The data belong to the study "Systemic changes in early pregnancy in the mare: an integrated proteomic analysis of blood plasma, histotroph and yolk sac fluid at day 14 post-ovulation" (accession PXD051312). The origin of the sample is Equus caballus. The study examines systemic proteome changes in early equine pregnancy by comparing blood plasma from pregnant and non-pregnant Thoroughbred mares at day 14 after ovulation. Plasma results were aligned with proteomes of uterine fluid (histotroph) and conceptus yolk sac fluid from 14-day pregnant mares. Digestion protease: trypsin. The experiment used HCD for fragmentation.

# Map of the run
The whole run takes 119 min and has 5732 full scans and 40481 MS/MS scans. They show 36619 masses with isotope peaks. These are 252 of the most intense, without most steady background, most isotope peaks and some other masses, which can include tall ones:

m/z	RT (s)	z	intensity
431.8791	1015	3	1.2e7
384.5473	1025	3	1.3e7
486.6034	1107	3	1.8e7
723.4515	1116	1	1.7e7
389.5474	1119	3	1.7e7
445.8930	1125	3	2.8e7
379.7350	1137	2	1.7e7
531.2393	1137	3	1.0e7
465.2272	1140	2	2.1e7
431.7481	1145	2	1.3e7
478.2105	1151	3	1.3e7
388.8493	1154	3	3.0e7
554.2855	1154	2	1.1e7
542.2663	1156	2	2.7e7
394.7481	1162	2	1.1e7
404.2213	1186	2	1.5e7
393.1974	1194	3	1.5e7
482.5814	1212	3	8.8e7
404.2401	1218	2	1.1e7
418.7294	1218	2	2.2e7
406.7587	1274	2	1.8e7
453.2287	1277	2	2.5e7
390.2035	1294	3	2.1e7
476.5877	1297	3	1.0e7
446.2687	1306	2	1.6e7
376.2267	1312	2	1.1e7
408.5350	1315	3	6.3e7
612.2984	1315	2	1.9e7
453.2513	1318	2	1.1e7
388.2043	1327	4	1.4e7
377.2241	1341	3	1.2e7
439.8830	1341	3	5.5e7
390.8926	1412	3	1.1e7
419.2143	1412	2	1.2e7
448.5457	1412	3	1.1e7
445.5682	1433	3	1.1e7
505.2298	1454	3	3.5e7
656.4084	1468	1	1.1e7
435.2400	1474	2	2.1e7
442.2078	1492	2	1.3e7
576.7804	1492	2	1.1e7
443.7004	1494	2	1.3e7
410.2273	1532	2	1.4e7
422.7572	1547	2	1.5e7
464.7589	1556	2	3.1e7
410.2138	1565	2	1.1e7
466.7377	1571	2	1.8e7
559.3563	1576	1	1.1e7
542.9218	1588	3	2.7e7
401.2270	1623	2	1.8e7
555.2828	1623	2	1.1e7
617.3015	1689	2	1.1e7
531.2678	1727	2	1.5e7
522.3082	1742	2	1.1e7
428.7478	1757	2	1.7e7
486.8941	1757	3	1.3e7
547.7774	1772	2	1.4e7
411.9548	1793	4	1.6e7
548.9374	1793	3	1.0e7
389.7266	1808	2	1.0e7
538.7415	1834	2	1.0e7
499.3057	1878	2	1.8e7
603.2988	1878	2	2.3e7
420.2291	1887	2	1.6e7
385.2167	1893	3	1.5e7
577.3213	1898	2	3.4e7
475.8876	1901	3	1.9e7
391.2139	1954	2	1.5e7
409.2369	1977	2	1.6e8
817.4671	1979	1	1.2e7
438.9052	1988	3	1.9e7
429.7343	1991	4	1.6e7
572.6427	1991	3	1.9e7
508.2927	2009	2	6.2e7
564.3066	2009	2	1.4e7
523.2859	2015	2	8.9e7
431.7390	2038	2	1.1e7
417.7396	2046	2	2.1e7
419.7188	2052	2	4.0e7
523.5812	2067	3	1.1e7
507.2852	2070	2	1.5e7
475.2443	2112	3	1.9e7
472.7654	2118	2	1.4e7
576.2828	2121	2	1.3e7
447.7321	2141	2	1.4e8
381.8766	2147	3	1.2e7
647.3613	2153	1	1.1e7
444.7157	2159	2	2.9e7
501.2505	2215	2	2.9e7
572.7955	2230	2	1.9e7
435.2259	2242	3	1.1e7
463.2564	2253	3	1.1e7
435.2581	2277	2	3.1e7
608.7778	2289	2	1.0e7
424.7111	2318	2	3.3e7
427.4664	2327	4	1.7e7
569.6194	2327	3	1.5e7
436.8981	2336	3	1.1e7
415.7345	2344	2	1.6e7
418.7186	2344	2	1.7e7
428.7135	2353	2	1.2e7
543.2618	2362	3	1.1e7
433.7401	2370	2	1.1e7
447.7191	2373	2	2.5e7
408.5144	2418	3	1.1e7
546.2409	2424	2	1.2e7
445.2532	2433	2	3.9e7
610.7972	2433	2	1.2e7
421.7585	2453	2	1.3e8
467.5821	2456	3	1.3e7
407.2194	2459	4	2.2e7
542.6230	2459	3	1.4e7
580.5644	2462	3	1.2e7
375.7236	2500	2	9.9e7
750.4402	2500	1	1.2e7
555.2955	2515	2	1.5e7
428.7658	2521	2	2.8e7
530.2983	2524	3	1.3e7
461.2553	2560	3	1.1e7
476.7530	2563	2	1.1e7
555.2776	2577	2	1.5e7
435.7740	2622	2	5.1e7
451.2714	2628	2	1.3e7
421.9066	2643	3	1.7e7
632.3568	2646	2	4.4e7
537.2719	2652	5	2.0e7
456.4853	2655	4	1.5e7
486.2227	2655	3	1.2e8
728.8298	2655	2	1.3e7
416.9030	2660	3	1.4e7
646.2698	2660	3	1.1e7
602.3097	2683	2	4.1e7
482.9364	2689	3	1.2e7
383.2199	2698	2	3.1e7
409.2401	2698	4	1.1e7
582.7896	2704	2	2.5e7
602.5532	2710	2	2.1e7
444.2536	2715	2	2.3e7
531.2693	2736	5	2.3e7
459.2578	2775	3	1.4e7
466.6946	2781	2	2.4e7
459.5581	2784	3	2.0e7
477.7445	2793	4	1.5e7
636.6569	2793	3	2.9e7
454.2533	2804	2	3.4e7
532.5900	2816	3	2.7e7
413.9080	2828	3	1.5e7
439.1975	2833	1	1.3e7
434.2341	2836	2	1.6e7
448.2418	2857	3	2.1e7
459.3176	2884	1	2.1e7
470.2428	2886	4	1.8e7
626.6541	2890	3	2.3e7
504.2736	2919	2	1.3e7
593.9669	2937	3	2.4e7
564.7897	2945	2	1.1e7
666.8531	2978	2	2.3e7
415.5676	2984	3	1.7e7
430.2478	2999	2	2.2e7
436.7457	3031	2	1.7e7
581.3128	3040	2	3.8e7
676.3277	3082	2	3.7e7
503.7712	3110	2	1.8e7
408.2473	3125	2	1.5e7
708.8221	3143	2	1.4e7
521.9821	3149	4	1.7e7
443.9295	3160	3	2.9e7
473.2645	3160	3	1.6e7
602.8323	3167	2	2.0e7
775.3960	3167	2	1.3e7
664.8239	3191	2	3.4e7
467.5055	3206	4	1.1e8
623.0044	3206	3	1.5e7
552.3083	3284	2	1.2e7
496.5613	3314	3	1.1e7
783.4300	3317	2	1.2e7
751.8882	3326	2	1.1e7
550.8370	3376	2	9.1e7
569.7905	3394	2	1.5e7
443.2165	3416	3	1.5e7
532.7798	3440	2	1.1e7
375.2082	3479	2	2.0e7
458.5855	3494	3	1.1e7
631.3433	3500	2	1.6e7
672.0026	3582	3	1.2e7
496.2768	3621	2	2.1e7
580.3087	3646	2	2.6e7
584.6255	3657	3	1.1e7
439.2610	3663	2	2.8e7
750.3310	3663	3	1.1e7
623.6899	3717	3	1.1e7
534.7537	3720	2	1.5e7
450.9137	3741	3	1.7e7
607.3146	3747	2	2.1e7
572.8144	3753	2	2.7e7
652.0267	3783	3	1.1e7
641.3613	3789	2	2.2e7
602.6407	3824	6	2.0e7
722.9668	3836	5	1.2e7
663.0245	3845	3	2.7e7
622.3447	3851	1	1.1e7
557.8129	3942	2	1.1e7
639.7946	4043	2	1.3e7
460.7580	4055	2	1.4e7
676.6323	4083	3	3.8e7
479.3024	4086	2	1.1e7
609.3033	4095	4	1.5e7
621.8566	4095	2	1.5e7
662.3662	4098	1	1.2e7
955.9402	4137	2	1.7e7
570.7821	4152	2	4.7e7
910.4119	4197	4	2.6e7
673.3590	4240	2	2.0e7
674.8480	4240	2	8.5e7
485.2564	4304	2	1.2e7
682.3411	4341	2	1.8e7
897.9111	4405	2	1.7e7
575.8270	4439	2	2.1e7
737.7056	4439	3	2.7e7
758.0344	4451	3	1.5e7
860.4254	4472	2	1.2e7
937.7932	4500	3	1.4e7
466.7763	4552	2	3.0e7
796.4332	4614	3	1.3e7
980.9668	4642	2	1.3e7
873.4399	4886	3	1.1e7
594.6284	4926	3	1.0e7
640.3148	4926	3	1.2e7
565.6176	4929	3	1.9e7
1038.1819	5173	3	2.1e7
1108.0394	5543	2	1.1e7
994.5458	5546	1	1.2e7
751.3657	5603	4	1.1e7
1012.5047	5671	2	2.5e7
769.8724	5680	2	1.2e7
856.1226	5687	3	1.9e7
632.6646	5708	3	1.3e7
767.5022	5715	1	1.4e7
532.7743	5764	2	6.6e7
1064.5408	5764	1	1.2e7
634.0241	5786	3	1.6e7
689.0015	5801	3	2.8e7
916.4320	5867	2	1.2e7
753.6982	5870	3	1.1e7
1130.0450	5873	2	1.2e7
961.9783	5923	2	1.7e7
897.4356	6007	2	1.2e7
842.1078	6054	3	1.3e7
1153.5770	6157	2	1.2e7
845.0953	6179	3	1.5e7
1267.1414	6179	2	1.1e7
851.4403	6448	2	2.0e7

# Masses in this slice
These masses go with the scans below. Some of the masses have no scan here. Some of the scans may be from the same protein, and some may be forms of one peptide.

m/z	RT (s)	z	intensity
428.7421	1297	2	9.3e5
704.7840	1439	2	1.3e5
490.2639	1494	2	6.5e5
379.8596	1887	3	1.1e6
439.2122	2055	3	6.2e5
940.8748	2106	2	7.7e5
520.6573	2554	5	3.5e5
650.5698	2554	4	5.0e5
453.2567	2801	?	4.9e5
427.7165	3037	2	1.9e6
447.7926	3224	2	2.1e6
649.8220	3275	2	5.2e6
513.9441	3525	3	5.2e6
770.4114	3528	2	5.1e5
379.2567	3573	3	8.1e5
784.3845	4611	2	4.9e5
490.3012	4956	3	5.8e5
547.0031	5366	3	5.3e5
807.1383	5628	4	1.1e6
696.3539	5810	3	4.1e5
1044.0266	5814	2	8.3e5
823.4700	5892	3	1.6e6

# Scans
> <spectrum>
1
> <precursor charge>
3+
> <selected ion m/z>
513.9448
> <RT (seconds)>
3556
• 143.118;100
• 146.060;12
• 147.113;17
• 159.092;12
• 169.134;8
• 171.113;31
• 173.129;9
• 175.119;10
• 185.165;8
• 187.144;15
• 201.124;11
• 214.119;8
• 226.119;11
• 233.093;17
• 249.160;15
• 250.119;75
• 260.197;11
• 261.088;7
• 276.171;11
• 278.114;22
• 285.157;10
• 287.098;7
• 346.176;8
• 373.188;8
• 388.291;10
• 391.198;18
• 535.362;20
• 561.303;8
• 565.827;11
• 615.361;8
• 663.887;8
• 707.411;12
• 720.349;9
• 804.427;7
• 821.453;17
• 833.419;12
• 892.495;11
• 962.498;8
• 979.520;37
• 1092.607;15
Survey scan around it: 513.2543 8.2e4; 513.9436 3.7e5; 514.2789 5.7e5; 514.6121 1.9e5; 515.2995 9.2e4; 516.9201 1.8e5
Assignments: a2 (143.118); int. NY-CO (250.119); y9 (979.520); b2 (171.113); int. NY (278.114); y4 (535.362); int. NYL (391.198); y1 (147.113); y7 (821.453); y10 (1092.607); y6 (707.411); b8 (833.419); int. LS (201.124); y8 (892.495); int. FK (276.171); y2 (260.197); y3 (388.291); b3 (285.157); int. LS-CO (173.129); y9-NH3 (962.498); int. VN (214.119); b5 (561.303); int. NGD (287.098); y7-NH3 (804.427)
Proposed peptides:
- AVNYLSANGDFKIK (99%)
Protein: Galectin (A0A9L0RP68)

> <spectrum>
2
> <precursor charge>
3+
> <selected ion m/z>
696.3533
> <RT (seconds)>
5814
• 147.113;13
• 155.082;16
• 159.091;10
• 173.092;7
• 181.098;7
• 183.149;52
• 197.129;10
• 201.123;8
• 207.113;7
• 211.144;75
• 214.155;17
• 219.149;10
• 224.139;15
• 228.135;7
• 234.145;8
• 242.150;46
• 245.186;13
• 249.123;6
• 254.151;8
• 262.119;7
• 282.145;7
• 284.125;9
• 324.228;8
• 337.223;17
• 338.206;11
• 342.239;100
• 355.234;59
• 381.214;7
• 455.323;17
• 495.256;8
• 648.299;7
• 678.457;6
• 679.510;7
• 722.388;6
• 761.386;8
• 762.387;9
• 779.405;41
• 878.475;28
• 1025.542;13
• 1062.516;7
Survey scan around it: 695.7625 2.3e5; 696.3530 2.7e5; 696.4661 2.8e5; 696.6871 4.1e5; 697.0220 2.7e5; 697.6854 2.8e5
Assignments: y7 (779.405); y8 (878.475); b2-H2O (155.082); y1 (147.113); y9 (1025.542); b3-H2O (284.125); y4 (495.256); y2 (234.145); int. PTTSFN (648.299); y3 (381.214); b10 (1062.516); b2 (173.092); y6 (722.388)
Proposed peptides:
- ATEPTTSFNLFVGNLNFSK (99%)
Protein: Nucleolin (NCL, F6X3K0)

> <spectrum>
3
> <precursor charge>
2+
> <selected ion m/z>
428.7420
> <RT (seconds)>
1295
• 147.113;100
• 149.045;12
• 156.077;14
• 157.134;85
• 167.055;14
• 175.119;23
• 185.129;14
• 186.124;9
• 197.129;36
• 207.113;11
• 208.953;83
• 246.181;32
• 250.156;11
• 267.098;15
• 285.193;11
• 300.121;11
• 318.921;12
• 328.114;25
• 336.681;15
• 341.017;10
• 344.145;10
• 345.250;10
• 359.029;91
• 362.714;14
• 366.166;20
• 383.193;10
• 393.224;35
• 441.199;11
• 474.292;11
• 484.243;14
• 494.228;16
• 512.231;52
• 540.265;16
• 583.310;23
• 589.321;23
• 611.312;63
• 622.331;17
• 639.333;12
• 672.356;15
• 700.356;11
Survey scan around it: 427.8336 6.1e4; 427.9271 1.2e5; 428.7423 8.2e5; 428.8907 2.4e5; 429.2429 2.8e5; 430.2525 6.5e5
Assignments: y1 (147.113); b5 (540.265); b6 (639.333); b4 (441.199)
Proposed peptides:
- [Gln->pyro-Glu]-QSLEVVAK (35%)
- none of these (65%)
Protein: Exportin-6 (XPO6, F6Y1V2), if the peptide is right

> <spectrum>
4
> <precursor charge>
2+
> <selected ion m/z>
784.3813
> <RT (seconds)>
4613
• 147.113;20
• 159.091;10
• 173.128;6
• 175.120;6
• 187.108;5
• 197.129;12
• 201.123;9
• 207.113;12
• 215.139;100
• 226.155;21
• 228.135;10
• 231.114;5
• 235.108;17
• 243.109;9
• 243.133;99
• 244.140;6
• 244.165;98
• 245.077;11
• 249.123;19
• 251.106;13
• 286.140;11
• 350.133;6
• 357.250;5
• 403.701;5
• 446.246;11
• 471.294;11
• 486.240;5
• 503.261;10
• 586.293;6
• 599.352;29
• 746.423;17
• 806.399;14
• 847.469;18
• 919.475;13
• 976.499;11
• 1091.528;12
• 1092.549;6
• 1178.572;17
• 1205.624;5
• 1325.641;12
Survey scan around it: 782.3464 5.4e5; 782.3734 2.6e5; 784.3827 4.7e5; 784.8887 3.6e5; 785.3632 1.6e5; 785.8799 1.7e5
Assignments: a2 (215.139); b2 (243.133); y2 (244.165); y6 (599.352); y2-H2O (226.155); y1 (147.113); int. TF (249.123); y8 (847.469); y11 (1178.572); int. FS (235.108); y7 (746.423); int. FS-CO (207.113); y10 (1091.528); y12 (1325.641); y9 (976.499); y4 (471.294); int. DE (245.077); int. NI (228.135); int. GAN (243.109); int. FSD (350.133); int. TF-H2O (231.114); y3 (357.250)
Proposed peptides:
- LEFSDETFGANIPK (90%)
Protein: Elongation factor G, mitochondrial-like protein (K9KE90)

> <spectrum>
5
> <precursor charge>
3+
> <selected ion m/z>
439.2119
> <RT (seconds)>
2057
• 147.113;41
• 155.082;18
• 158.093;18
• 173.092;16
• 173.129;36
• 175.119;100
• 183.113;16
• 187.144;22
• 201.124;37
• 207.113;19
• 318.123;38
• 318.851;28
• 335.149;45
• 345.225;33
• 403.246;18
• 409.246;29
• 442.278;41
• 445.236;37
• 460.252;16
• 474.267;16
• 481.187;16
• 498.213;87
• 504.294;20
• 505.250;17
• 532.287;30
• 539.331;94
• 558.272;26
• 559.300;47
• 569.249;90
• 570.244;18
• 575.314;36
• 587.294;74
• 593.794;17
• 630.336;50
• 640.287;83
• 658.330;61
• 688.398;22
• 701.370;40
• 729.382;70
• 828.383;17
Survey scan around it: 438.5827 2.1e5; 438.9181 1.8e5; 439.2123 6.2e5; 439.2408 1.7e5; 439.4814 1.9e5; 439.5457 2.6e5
Assignments: y1 (175.119); y4 (569.249); y3 (498.213); y5 (640.287); b5-H2O (587.294); b6-H2O (658.330); y2 (335.149); y2-NH3 (318.123); y9²⁺ (558.272); y1-NH3 (158.093); y10²⁺ (593.794); y3-NH3 (481.187); a2 (173.092)
Proposed peptides:
- EATRFAAAYC[Carbamidomethyl]R (99%)
Protein: Pyruvate dehydrogenase E1 component subunit alpha (PDHA1, F6WQM7)

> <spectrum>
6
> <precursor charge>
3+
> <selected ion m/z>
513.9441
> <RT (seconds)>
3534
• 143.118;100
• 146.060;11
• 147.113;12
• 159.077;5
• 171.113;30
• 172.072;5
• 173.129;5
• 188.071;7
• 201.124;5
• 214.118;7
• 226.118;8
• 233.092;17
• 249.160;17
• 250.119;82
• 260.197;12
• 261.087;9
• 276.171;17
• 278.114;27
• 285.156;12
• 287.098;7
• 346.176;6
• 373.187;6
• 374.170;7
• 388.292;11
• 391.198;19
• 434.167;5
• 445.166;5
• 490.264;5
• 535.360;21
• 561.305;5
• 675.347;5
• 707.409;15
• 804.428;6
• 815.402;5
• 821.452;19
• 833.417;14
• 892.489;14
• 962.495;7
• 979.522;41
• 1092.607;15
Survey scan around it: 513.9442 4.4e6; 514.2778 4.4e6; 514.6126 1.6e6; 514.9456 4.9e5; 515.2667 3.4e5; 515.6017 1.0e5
Same precursor as scan 1 and at about the same time. Shared peaks include that scan's y2, y3, y4, y6, y7, y8, y9 and y10.
Assignments: a2 (143.118); int. NY-CO (250.119); y9 (979.522); b2 (171.113); int. NY (278.114); y4 (535.360); int. NYL (391.198); y7 (821.452); int. FK (276.171); y6 (707.409); y10 (1092.607); b8 (833.417); y8 (892.489); b3 (285.156); y2 (260.197); y1 (147.113); y3 (388.292); int. VN (214.118); int. NGD (287.098); y9-NH3 (962.495); y7-NH3 (804.428); b5 (561.305); int. LS (201.124); int. LS-CO (173.129); int. SA (159.077); y9²⁺ (490.264); int. NGDF (434.167); int. NG (172.072); b8-H2O (815.402)
Proposed peptides:
- AVNYLSANGDFKIK (99%)
Protein: Galectin (A0A9L0RP68)

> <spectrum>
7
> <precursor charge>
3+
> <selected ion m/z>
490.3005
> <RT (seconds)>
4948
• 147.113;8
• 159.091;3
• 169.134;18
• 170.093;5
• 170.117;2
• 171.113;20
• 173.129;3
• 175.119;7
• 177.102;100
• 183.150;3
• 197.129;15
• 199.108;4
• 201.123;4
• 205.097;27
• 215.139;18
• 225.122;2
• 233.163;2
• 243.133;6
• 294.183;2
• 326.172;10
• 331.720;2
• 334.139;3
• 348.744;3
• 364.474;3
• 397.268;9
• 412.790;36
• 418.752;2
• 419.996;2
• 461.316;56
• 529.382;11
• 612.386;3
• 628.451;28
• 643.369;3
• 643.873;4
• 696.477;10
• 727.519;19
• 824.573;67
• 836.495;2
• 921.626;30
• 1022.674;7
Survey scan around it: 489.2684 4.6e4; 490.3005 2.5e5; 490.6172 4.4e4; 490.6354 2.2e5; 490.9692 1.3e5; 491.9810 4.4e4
Assignments: a2 (177.102); y7 (824.573); y8²⁺ (461.316); y7²⁺ (412.790); y8 (921.626); y5 (628.451); b2 (205.097); int. TP-CO (171.113); y6 (727.519); int. IT (215.139); int. PV-CO (169.134); int. PV (197.129); y4 (529.382); y1 (147.113); y9 (1022.674); int. EI (243.133); int. TP (199.108); b3 (334.139); int. PPV (294.183); int. EI-H2O (225.122)
Proposed peptides:
- GFEITPPVVLRLK (99%)
Protein: Nucleophosmin (NPM1, F6X9D3)

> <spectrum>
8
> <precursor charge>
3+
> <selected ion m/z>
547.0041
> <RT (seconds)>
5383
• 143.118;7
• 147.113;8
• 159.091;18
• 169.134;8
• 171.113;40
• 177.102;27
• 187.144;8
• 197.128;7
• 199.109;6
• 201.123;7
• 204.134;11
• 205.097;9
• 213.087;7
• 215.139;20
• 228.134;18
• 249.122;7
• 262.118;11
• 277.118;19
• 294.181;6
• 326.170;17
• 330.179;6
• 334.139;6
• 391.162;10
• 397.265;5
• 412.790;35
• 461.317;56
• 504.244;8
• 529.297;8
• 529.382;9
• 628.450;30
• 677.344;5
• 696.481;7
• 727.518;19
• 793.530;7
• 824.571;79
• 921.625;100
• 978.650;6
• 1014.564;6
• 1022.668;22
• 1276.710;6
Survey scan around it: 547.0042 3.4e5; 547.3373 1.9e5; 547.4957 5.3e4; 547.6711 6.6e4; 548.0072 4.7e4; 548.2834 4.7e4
Relative to scan 7, the neutral mass is about 170.11 Da heavier. Shared peaks include scan 7's y4, y5, y6, y7, y7²⁺, y8, y8²⁺ and y9. Moved by the same mass: that scan's b3 to 504.244 (b5 here).
Assignments: y8 (921.625); y7 (824.571); y8²⁺ (461.317); b2 (171.113); y7²⁺ (412.790); y5 (628.450); int. GF-CO (177.102); y9 (1022.668); int. IT (215.139); y6 (727.518); int. FE (277.118); b3 (228.134); int. GGF (262.118); int. GGFE (391.162); y4 (529.382); int. GF (205.097); b5 (504.244); y1 (147.113); int. IT-CO (187.144); int. PV-CO (169.134); int. FE-CO (249.122); int. PV (197.128); a2 (143.118); int. PPV (294.181); int. GFE (334.139); int. TP (199.109)
Proposed peptides:
- LGGFEITPPVVLRLK (99%)
Protein: Nucleophosmin (NPM1, F6X9D3)

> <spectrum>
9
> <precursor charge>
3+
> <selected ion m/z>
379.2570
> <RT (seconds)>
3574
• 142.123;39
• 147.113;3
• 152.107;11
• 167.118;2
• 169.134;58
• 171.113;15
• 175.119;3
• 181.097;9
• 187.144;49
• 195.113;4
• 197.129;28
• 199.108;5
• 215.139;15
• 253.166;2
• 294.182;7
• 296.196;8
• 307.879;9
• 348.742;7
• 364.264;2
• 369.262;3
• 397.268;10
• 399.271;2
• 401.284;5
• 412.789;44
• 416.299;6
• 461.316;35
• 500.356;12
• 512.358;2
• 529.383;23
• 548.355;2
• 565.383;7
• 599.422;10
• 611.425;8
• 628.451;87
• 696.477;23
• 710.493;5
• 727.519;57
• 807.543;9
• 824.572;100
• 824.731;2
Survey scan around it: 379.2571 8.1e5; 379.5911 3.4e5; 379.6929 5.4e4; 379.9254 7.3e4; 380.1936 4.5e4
Against scan 7, this peptide measures about 333.13 Da lighter. The peaks in common include that scan's y1, y4, y5, y6, y7, y7²⁺ and y8²⁺.
Assignments: y7 (824.572); y5 (628.451); y6 (727.519); a2 (187.144); y7²⁺ (412.789); y8²⁺ (461.316); b2-H2O (197.129); y4 (529.383); int. TP-CO (171.113); b2 (215.139); y8³⁺ (307.879); int. TP-H2O (181.097); y7-NH3 (807.543); y5-NH3 (611.425); int. PVV (296.196); int. PVVLR (565.383); b3-H2O (294.182); y3 (416.299); int. TP (199.108); y6-NH3 (710.493); int. PP (195.113); y1 (147.113); int. VLR (369.262); y4-NH3 (512.358); y6²⁺ (364.264); int. PP-CO (167.118); y3-NH3 (399.271)
Proposed peptides:
- ITPPVVLRLK (99%)
Protein: Nucleophosmin (NPM1, F6X9D3)

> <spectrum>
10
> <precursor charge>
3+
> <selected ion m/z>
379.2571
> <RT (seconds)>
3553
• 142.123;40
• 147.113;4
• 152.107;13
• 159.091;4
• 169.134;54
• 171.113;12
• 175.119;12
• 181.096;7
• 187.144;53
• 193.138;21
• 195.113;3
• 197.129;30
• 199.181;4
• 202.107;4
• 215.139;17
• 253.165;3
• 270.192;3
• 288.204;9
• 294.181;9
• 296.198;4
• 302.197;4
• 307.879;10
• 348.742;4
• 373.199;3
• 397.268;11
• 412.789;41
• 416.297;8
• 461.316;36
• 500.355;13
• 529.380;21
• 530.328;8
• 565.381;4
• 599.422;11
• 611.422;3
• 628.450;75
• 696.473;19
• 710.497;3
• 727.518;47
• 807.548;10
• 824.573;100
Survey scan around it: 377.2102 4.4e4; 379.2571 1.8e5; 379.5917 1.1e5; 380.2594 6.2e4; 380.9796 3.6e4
Same precursor as scan 9 and at about the same time. The peaks in common include scan 9's y3, y4, y5, y6, y7, y7²⁺, y8²⁺ and y8³⁺.
Assignments: y7 (824.573); y5 (628.450); a2 (187.144); y6 (727.518); y7²⁺ (412.789); y8²⁺ (461.316); b2-H2O (197.129); y4 (529.380); b2 (215.139); y8³⁺ (307.879); y7-NH3 (807.548); b3-H2O (294.181); y3 (416.297); int. PVV (296.198); int. PVVLR (565.381); y1 (147.113); int. LR (270.192); y5-NH3 (611.422); y6-NH3 (710.497); int. PP (195.113)
Proposed peptides:
- ITPPVVLRLK (99%)
Protein: Nucleophosmin (NPM1, F6X9D3)

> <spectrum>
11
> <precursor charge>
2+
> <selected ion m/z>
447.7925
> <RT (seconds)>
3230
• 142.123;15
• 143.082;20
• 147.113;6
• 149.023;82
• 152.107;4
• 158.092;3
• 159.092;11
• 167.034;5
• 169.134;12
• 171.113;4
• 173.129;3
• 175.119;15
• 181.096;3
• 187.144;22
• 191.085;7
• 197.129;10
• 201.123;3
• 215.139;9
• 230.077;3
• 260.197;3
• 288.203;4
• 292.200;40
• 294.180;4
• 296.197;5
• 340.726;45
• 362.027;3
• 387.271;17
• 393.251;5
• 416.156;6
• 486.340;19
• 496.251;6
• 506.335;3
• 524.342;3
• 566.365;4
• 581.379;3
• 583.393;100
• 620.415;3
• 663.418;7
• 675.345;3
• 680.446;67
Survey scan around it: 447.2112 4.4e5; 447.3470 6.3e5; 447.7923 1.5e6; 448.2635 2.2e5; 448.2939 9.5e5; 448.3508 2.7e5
Against scan 9, the neutral mass is about 241.18 Da lighter. Recurring here: that scan's b2. Shifted by that mass: scan 9's y3 to 175.119 (y1 here), y4 to 288.203 (y2 here), y5 to 387.271 (y3 here), y6 to 486.340 (y4 here), y7 to 583.393 (y5 here).
Assignments: y5 (583.393); y6 (680.446); y6²⁺ (340.726); y5²⁺ (292.200); a2 (187.144); y4 (486.340); y3 (387.271); y1 (175.119); b2-H2O (197.129); b2 (215.139); y6-NH3 (663.418); int. PPVV (393.251); int. PVV (296.197); b3-H2O (294.180); y5-NH3 (566.365); y2 (288.203); int. PPVVL (506.335); y1-NH3 (158.092)
Proposed peptides:
- ITPPVVLR (99%)
Protein: Nucleophosmin (NPM1, F6X9D3)

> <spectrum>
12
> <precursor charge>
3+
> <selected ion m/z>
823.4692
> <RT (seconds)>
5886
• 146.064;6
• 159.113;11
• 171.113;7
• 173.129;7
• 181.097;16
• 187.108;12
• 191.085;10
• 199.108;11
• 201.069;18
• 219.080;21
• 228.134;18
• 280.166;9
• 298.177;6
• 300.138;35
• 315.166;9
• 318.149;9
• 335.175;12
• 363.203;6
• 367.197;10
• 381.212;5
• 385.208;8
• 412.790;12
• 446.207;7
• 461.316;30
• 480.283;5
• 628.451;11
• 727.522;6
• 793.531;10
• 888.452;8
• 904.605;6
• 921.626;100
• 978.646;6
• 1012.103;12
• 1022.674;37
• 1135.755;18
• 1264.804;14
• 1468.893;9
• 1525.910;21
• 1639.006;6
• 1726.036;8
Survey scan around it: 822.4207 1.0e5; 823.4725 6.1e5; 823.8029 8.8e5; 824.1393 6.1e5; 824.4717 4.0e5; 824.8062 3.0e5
Compared with scan 8, the neutral mass is about 829.40 Da heavier. The peaks in common include that scan's y5, y6, y7²⁺, y8, y8²⁺ and y9.
Assignments: y8 (921.626); y9 (1022.674); b3-H2O (300.138); y8²⁺ (461.316); y14 (1525.910); b2 (219.080); b2-H2O (201.069); int. VQ (228.134); y10 (1135.755); int. PT-H2O (181.097); y11 (1264.804); y19²⁺ (1012.103); y7²⁺ (412.790); int. SV (187.108); y5 (628.451); int. PT (199.108); int. SV-CO (159.113); a2 (191.085); y13 (1468.893); b3 (318.149); int. SVQ (315.166); int. PTV-H2O (280.166); y16 (1726.036); int. PTVS (385.208); int. LG (171.113); b4 (446.207); y8-NH3 (904.605); int. PTV (298.177); y15 (1639.006); y6 (727.522)
Proposed peptides:
- MSVQPTVSLGGFEITPPVVLRLK (99%)
Protein: Nucleophosmin (NPM1, F6X9D3)

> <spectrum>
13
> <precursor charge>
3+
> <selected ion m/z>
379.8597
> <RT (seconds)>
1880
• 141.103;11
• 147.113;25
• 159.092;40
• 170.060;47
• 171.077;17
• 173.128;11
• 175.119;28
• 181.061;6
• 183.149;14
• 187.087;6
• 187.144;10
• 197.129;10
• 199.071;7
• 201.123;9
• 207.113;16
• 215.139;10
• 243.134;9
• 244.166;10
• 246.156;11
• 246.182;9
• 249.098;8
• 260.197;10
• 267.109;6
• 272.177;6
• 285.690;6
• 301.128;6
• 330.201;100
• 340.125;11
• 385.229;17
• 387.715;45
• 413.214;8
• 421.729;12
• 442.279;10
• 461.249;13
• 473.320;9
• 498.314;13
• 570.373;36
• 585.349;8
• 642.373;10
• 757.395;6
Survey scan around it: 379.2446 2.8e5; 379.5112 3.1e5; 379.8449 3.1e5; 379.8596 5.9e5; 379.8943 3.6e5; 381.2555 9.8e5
Assignments: y6²⁺ (330.201); y7²⁺ (387.715); y1 (175.119); y3-NH3 (385.229); y4-NH3 (498.314); y8²⁺ (461.249); y2 (246.156); y6-NH3 (642.373); y5-NH3 (585.349); b2-H2O (199.071); y7-NH3 (757.395)
Proposed peptides:
- ESFDGSIRAR (99%)
Protein: Nucleolin (NCL, F6X3K0)

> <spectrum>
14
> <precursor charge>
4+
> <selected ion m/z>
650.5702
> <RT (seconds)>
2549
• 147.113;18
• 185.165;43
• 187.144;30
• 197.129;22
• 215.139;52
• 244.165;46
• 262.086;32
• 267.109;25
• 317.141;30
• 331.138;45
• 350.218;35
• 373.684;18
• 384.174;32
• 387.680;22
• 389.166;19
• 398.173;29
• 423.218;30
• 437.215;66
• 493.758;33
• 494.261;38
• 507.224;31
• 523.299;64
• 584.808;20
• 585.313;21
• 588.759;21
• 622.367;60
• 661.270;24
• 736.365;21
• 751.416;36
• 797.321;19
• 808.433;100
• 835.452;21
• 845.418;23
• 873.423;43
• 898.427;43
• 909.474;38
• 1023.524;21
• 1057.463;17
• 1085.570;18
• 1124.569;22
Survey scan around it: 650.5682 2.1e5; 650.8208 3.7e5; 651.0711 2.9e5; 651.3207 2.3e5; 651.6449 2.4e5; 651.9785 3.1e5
Assignments: y7 (808.433); b8²⁺ (437.215); y4 (523.299); y5 (622.367); b8 (873.423); a2 (185.165); b9²⁺+i (494.261); y8 (909.474); y6 (751.416); b3 (350.218); b9²⁺ (493.758); int. TC[Carbamidomethyl] (262.086); int. HE (267.109); y10 (1124.569); y9 (1023.524); b11-H2O²⁺+i (585.313); b7 (736.365); b11-H2O²⁺ (584.808); y1 (147.113); b10 (1085.570)
Proposed peptides:
- VLHEAEGHIVTC[Carbamidomethyl]ETNTGEVYRGK (99%)
Protein: Small nuclear ribonucleoprotein Sm D3 (SNRPD3, A0A9L0SSG2)

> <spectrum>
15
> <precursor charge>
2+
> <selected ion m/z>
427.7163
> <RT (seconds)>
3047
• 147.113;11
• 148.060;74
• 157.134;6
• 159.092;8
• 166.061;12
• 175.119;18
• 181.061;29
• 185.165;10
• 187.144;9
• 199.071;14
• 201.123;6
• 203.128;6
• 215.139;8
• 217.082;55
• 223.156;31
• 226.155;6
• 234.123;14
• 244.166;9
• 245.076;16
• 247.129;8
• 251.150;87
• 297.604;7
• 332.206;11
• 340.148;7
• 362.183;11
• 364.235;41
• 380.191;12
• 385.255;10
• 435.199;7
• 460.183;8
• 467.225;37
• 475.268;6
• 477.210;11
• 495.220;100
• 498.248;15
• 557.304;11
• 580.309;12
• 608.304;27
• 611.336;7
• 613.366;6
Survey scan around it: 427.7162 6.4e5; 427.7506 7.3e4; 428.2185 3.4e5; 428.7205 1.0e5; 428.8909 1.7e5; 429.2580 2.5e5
Assignments: b4 (495.220); y1 (148.060); a2 (217.082); int. LHI (364.235); a4 (467.225); b5 (608.304); b2 (245.076); int. ELH (380.191); a5 (580.309); b4-H2O (477.210); int. ELH-H2O (362.183); y2 (247.129); b3-H2O (340.148)
Proposed peptides:
- DELHIVE (90%)
Protein: Nucleophosmin (NPM1, F6X9D3)

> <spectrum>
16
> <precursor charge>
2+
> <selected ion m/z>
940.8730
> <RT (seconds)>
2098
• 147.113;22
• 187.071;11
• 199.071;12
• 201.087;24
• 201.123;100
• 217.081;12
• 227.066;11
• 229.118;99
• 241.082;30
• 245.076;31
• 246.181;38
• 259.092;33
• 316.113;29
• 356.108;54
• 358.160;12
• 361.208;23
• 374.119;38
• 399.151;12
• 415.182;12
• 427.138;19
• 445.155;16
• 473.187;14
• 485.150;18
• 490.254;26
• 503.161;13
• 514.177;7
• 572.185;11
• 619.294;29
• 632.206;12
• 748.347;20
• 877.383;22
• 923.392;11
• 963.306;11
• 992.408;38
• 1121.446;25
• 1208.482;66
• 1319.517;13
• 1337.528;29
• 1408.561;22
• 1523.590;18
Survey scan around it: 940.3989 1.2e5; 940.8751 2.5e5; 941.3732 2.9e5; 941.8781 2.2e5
Assignments: a2 (201.123); b2 (229.118); y10 (1208.482); int. EED-H2O (356.108); y8 (992.408); y2 (246.181); int. EED (374.119); int. EE (259.092); int. ED (245.076); int. EE-H2O (241.082); y5 (619.294); int. EDA (316.113); y11 (1337.528); y4 (490.254); y9 (1121.446); int. AE (201.087); y3 (361.208); y7 (877.383); y12 (1408.561); y1 (147.113); y13 (1523.590); int. EEDA (445.155); b4 (473.187); y11-H2O (1319.517); int. EDEE (503.161); b3 (358.160); int. ES-H2O (199.071); int. ES (217.081); int. ED-H2O (227.066); int. DA (187.071)
Proposed peptides:
- VEEDAESEDEEEEDVK (99%)
Protein: Nucleophosmin (NPM1, F6X9D3)

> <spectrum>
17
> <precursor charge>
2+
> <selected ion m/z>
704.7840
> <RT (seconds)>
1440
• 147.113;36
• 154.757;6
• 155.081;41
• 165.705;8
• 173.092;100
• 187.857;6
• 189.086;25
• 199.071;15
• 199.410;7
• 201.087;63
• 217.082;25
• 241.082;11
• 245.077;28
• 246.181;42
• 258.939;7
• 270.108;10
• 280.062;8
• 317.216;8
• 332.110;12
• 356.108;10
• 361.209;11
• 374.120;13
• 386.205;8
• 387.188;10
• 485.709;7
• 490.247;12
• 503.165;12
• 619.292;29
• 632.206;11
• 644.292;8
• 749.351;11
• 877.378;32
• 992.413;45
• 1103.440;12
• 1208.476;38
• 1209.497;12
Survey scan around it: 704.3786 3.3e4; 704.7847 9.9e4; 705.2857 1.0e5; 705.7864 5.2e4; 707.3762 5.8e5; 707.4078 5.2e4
Compared with scan 16, the neutral mass is about 472.18 Da lighter. Recurring here: scan 16's y1, y2, y3, y4, y5, y7, y8 and y10.
Assignments: a2 (173.092); b2 (201.087); y8 (992.413); y2 (246.181); y10 (1208.476); y1 (147.113); y7 (877.378); y5 (619.292); int. ED (245.077); int. ES-CO (189.086); int. ES (217.082); int. ES-H2O (199.071); int. EDE (374.120); y9-H2O (1103.440); int. EDEE (503.165); int. SED (332.110); y4 (490.247); y3 (361.209); b3-H2O (270.108); int. EDE-H2O (356.108)
Proposed peptides:
- AESEDEEEEDVK (99%)
Protein: Nucleophosmin (NPM1, F6X9D3)

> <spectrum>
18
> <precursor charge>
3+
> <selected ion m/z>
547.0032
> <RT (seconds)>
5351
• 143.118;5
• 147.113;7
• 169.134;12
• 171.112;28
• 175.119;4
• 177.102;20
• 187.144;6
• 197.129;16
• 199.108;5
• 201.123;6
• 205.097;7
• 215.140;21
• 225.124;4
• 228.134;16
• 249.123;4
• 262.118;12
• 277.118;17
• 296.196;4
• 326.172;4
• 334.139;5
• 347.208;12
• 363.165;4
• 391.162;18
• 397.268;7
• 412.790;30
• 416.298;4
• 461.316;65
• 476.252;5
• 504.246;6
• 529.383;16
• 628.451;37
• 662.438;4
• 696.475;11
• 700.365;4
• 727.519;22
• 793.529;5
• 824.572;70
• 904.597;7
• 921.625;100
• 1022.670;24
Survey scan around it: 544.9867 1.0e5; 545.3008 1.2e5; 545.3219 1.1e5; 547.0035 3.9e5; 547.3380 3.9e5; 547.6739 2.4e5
The same precursor as scan 8. The peaks in common include scan 8's y4, y5, y6, y7, y7²⁺, y8, y8²⁺ and y9.
Assignments: y8 (921.625); y7 (824.572); y8²⁺ (461.316); y5 (628.451); y7²⁺ (412.790); b2 (171.112); y9 (1022.670); y6 (727.519); int. IT (215.140); int. GF-CO (177.102); int. GGFE (391.162); int. FE (277.118); b3 (228.134); int. PV (197.129); y4 (529.383); int. GGF (262.118); int. PV-CO (169.134); int. GF (205.097); y8-NH3 (904.597); y1 (147.113); int. IT-CO (187.144); b5 (504.246); int. TP (199.108); int. GFE (334.139); a5 (476.252); a2 (143.118); int. PVV (296.196); y3 (416.298); int. PPVVLR (662.438); b7-H2O (700.365); int. FE-CO (249.123)
Proposed peptides:
- LGGFEITPPVVLRLK (99%)
Protein: Nucleophosmin (NPM1, F6X9D3)

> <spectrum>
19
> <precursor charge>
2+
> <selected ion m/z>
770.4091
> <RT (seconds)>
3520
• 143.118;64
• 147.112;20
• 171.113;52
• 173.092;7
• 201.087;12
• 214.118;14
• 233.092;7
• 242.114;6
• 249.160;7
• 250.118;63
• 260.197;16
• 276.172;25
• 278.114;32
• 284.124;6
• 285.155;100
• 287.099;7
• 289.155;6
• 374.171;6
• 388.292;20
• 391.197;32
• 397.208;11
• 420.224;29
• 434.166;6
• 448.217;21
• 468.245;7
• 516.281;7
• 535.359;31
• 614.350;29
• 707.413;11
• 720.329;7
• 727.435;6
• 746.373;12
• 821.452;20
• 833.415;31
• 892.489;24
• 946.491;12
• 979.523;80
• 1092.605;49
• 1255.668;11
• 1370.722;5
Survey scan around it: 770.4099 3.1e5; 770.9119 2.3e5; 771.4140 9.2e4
Same neutral mass as scan 6, in a different charge state and at about the same time. Shared peaks include scan 6's y2, y3, y4, y6, y7, y8, y9 and y10.
Assignments: b3 (285.155); y9 (979.523); a2 (143.118); int. NY-CO (250.118); b2 (171.113); y10 (1092.605); int. NY (278.114); int. NYL (391.197); y4 (535.359); b8 (833.415); a4 (420.224); int. FK (276.172); y8 (892.489); b4 (448.217); y3 (388.292); y1 (147.112); y7 (821.452); y2 (260.197); int. VN (214.118); y11 (1255.668); y6 (707.413); int. NGD (287.099); int. NGDF (434.166)
Proposed peptides:
- AVNYLSANGDFKIK (99%)
Protein: Galectin (A0A9L0RP68)

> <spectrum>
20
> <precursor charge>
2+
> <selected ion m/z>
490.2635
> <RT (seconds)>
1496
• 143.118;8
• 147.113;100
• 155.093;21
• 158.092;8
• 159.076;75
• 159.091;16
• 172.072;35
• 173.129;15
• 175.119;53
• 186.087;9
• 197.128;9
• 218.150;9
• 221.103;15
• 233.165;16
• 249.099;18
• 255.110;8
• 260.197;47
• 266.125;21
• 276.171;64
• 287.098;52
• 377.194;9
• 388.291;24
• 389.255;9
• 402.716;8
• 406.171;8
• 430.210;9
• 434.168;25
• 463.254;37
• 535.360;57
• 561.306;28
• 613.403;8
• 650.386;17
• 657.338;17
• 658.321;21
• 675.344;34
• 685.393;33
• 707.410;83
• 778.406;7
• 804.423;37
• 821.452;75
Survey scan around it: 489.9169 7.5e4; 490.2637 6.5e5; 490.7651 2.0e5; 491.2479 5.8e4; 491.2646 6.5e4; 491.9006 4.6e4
Against scan 19, the neutral mass is about 560.29 Da lighter. Recurring here: scan 19's y1, y2, y3, y4, y6 and y7.
Assignments: y1 (147.113); y6 (707.410); b2 (159.076); y7 (821.452); int. FK (276.171); y4 (535.360); int. NGD (287.098); y2 (260.197); y7-NH3 (804.423); int. NG (172.072); int. NGDF (434.168); y3 (388.291); y5 (650.386); int. FKI (389.255); int. AN (186.087); int. AN-CO (158.092); y7-NH3²⁺ (402.716); b3-H2O (255.110)
Proposed peptides:
- SANGDFKIK (99%)
Protein: Galectin (A0A9L0RP68)

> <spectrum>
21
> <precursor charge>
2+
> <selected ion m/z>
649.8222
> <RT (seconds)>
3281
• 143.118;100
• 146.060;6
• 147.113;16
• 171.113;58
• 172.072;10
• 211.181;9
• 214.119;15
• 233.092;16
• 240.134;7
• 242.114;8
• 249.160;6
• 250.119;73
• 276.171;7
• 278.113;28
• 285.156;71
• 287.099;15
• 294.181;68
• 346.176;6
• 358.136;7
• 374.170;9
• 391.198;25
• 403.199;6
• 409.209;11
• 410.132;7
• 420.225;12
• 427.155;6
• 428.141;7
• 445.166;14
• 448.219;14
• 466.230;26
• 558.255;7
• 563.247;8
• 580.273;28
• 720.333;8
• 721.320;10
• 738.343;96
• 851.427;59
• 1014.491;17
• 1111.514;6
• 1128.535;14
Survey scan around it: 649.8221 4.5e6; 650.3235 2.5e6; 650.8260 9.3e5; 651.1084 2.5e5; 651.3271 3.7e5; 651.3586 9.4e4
Relative to scan 19, this peptide measures about 241.17 Da lighter. Recurring here: that scan's b2, b3, b4 and y1. Moved by the same mass: that scan's y4 to 294.181 (y2 here), y6 to 466.230 (y4 here), y7 to 580.273 (y5 here), y9 to 738.343 (y7 here), y10 to 851.427 (y8 here).
Assignments: a2 (143.118); y7 (738.343); int. NY-CO (250.119); b3 (285.156); y2 (294.181); y8 (851.427); b2 (171.113); y5 (580.273); int. NY (278.113); y4 (466.230); y3-H2O (391.198); y9 (1014.491); y1 (147.113); int. NGD (287.099); int. VN (214.119); y10 (1128.535); b4 (448.219); a4 (420.225); y3 (409.209); y7-NH3 (721.320); int. NG (172.072); y5-NH3 (563.247); y7-H2O (720.333); y2-H2O (276.171); int. ANGD (358.136); y10-NH3 (1111.514)
Proposed peptides:
- AVNYLSANGDFK (99%)
Protein: Galectin (A0A9L0RP68)

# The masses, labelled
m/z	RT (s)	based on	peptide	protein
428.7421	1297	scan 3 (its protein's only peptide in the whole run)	[Gln->pyro-Glu]-QSLEVVAK (only a guess)	XPO6, if the peptide is right (rests on one peptide)
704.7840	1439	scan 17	AESEDEEEEDVK	NPM1
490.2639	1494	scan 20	SANGDFKIK	Galectin (A0A9L0RP68)
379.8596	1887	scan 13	ESFDGSIRAR	NCL
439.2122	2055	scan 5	EATRFAAAYC[Carbamidomethyl]R	PDHA1
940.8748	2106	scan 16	VEEDAESEDEEEEDVK	NPM1
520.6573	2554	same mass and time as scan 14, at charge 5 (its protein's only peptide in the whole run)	VLHEAEGHIVTC[Carbamidomethyl]ETNTGEVYRGK	SNRPD3 (rests on one peptide)
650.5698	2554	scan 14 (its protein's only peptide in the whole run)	VLHEAEGHIVTC[Carbamidomethyl]ETNTGEVYRGK	SNRPD3 (rests on one peptide)
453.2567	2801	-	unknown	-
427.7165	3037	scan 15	DELHIVE	NPM1
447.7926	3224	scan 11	ITPPVVLR	NPM1
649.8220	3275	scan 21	AVNYLSANGDFK	Galectin (A0A9L0RP68)
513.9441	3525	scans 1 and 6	AVNYLSANGDFKIK	Galectin (A0A9L0RP68)
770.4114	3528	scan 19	AVNYLSANGDFKIK	Galectin (A0A9L0RP68)
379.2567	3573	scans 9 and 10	ITPPVVLRLK	NPM1
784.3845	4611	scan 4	LEFSDETFGANIPK	Elongation factor G, mitochondrial-like protein (K9KE90)
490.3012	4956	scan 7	GFEITPPVVLRLK	NPM1
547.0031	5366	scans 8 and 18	LGGFEITPPVVLRLK	NPM1
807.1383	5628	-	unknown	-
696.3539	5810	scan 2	ATEPTTSFNLFVGNLNFSK	NCL
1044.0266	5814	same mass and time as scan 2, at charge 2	ATEPTTSFNLFVGNLNFSK	NCL
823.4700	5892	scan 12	MSVQPTVSLGGFEITPPVVLRLK	NPM1

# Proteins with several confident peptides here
- Scans 1, 6, 19, 20 and 21: 3 peptides of Galectin (A0A9L0RP68). These scans cover residues 117-130 of its 149 residues.
- Scans 2 and 13: 2 peptides of Nucleolin (NCL, F6X3K0). These scans cover residues 322-340 and 612-621 of its 732 residues.
- Scans 7, 8, 9, 10, 11, 12, 15, 16, 17 and 18: 8 peptides of Nucleophosmin (NPM1, F6X9D3). These scans cover residues 245-251, 271-293 and 309-324 of its 484 residues.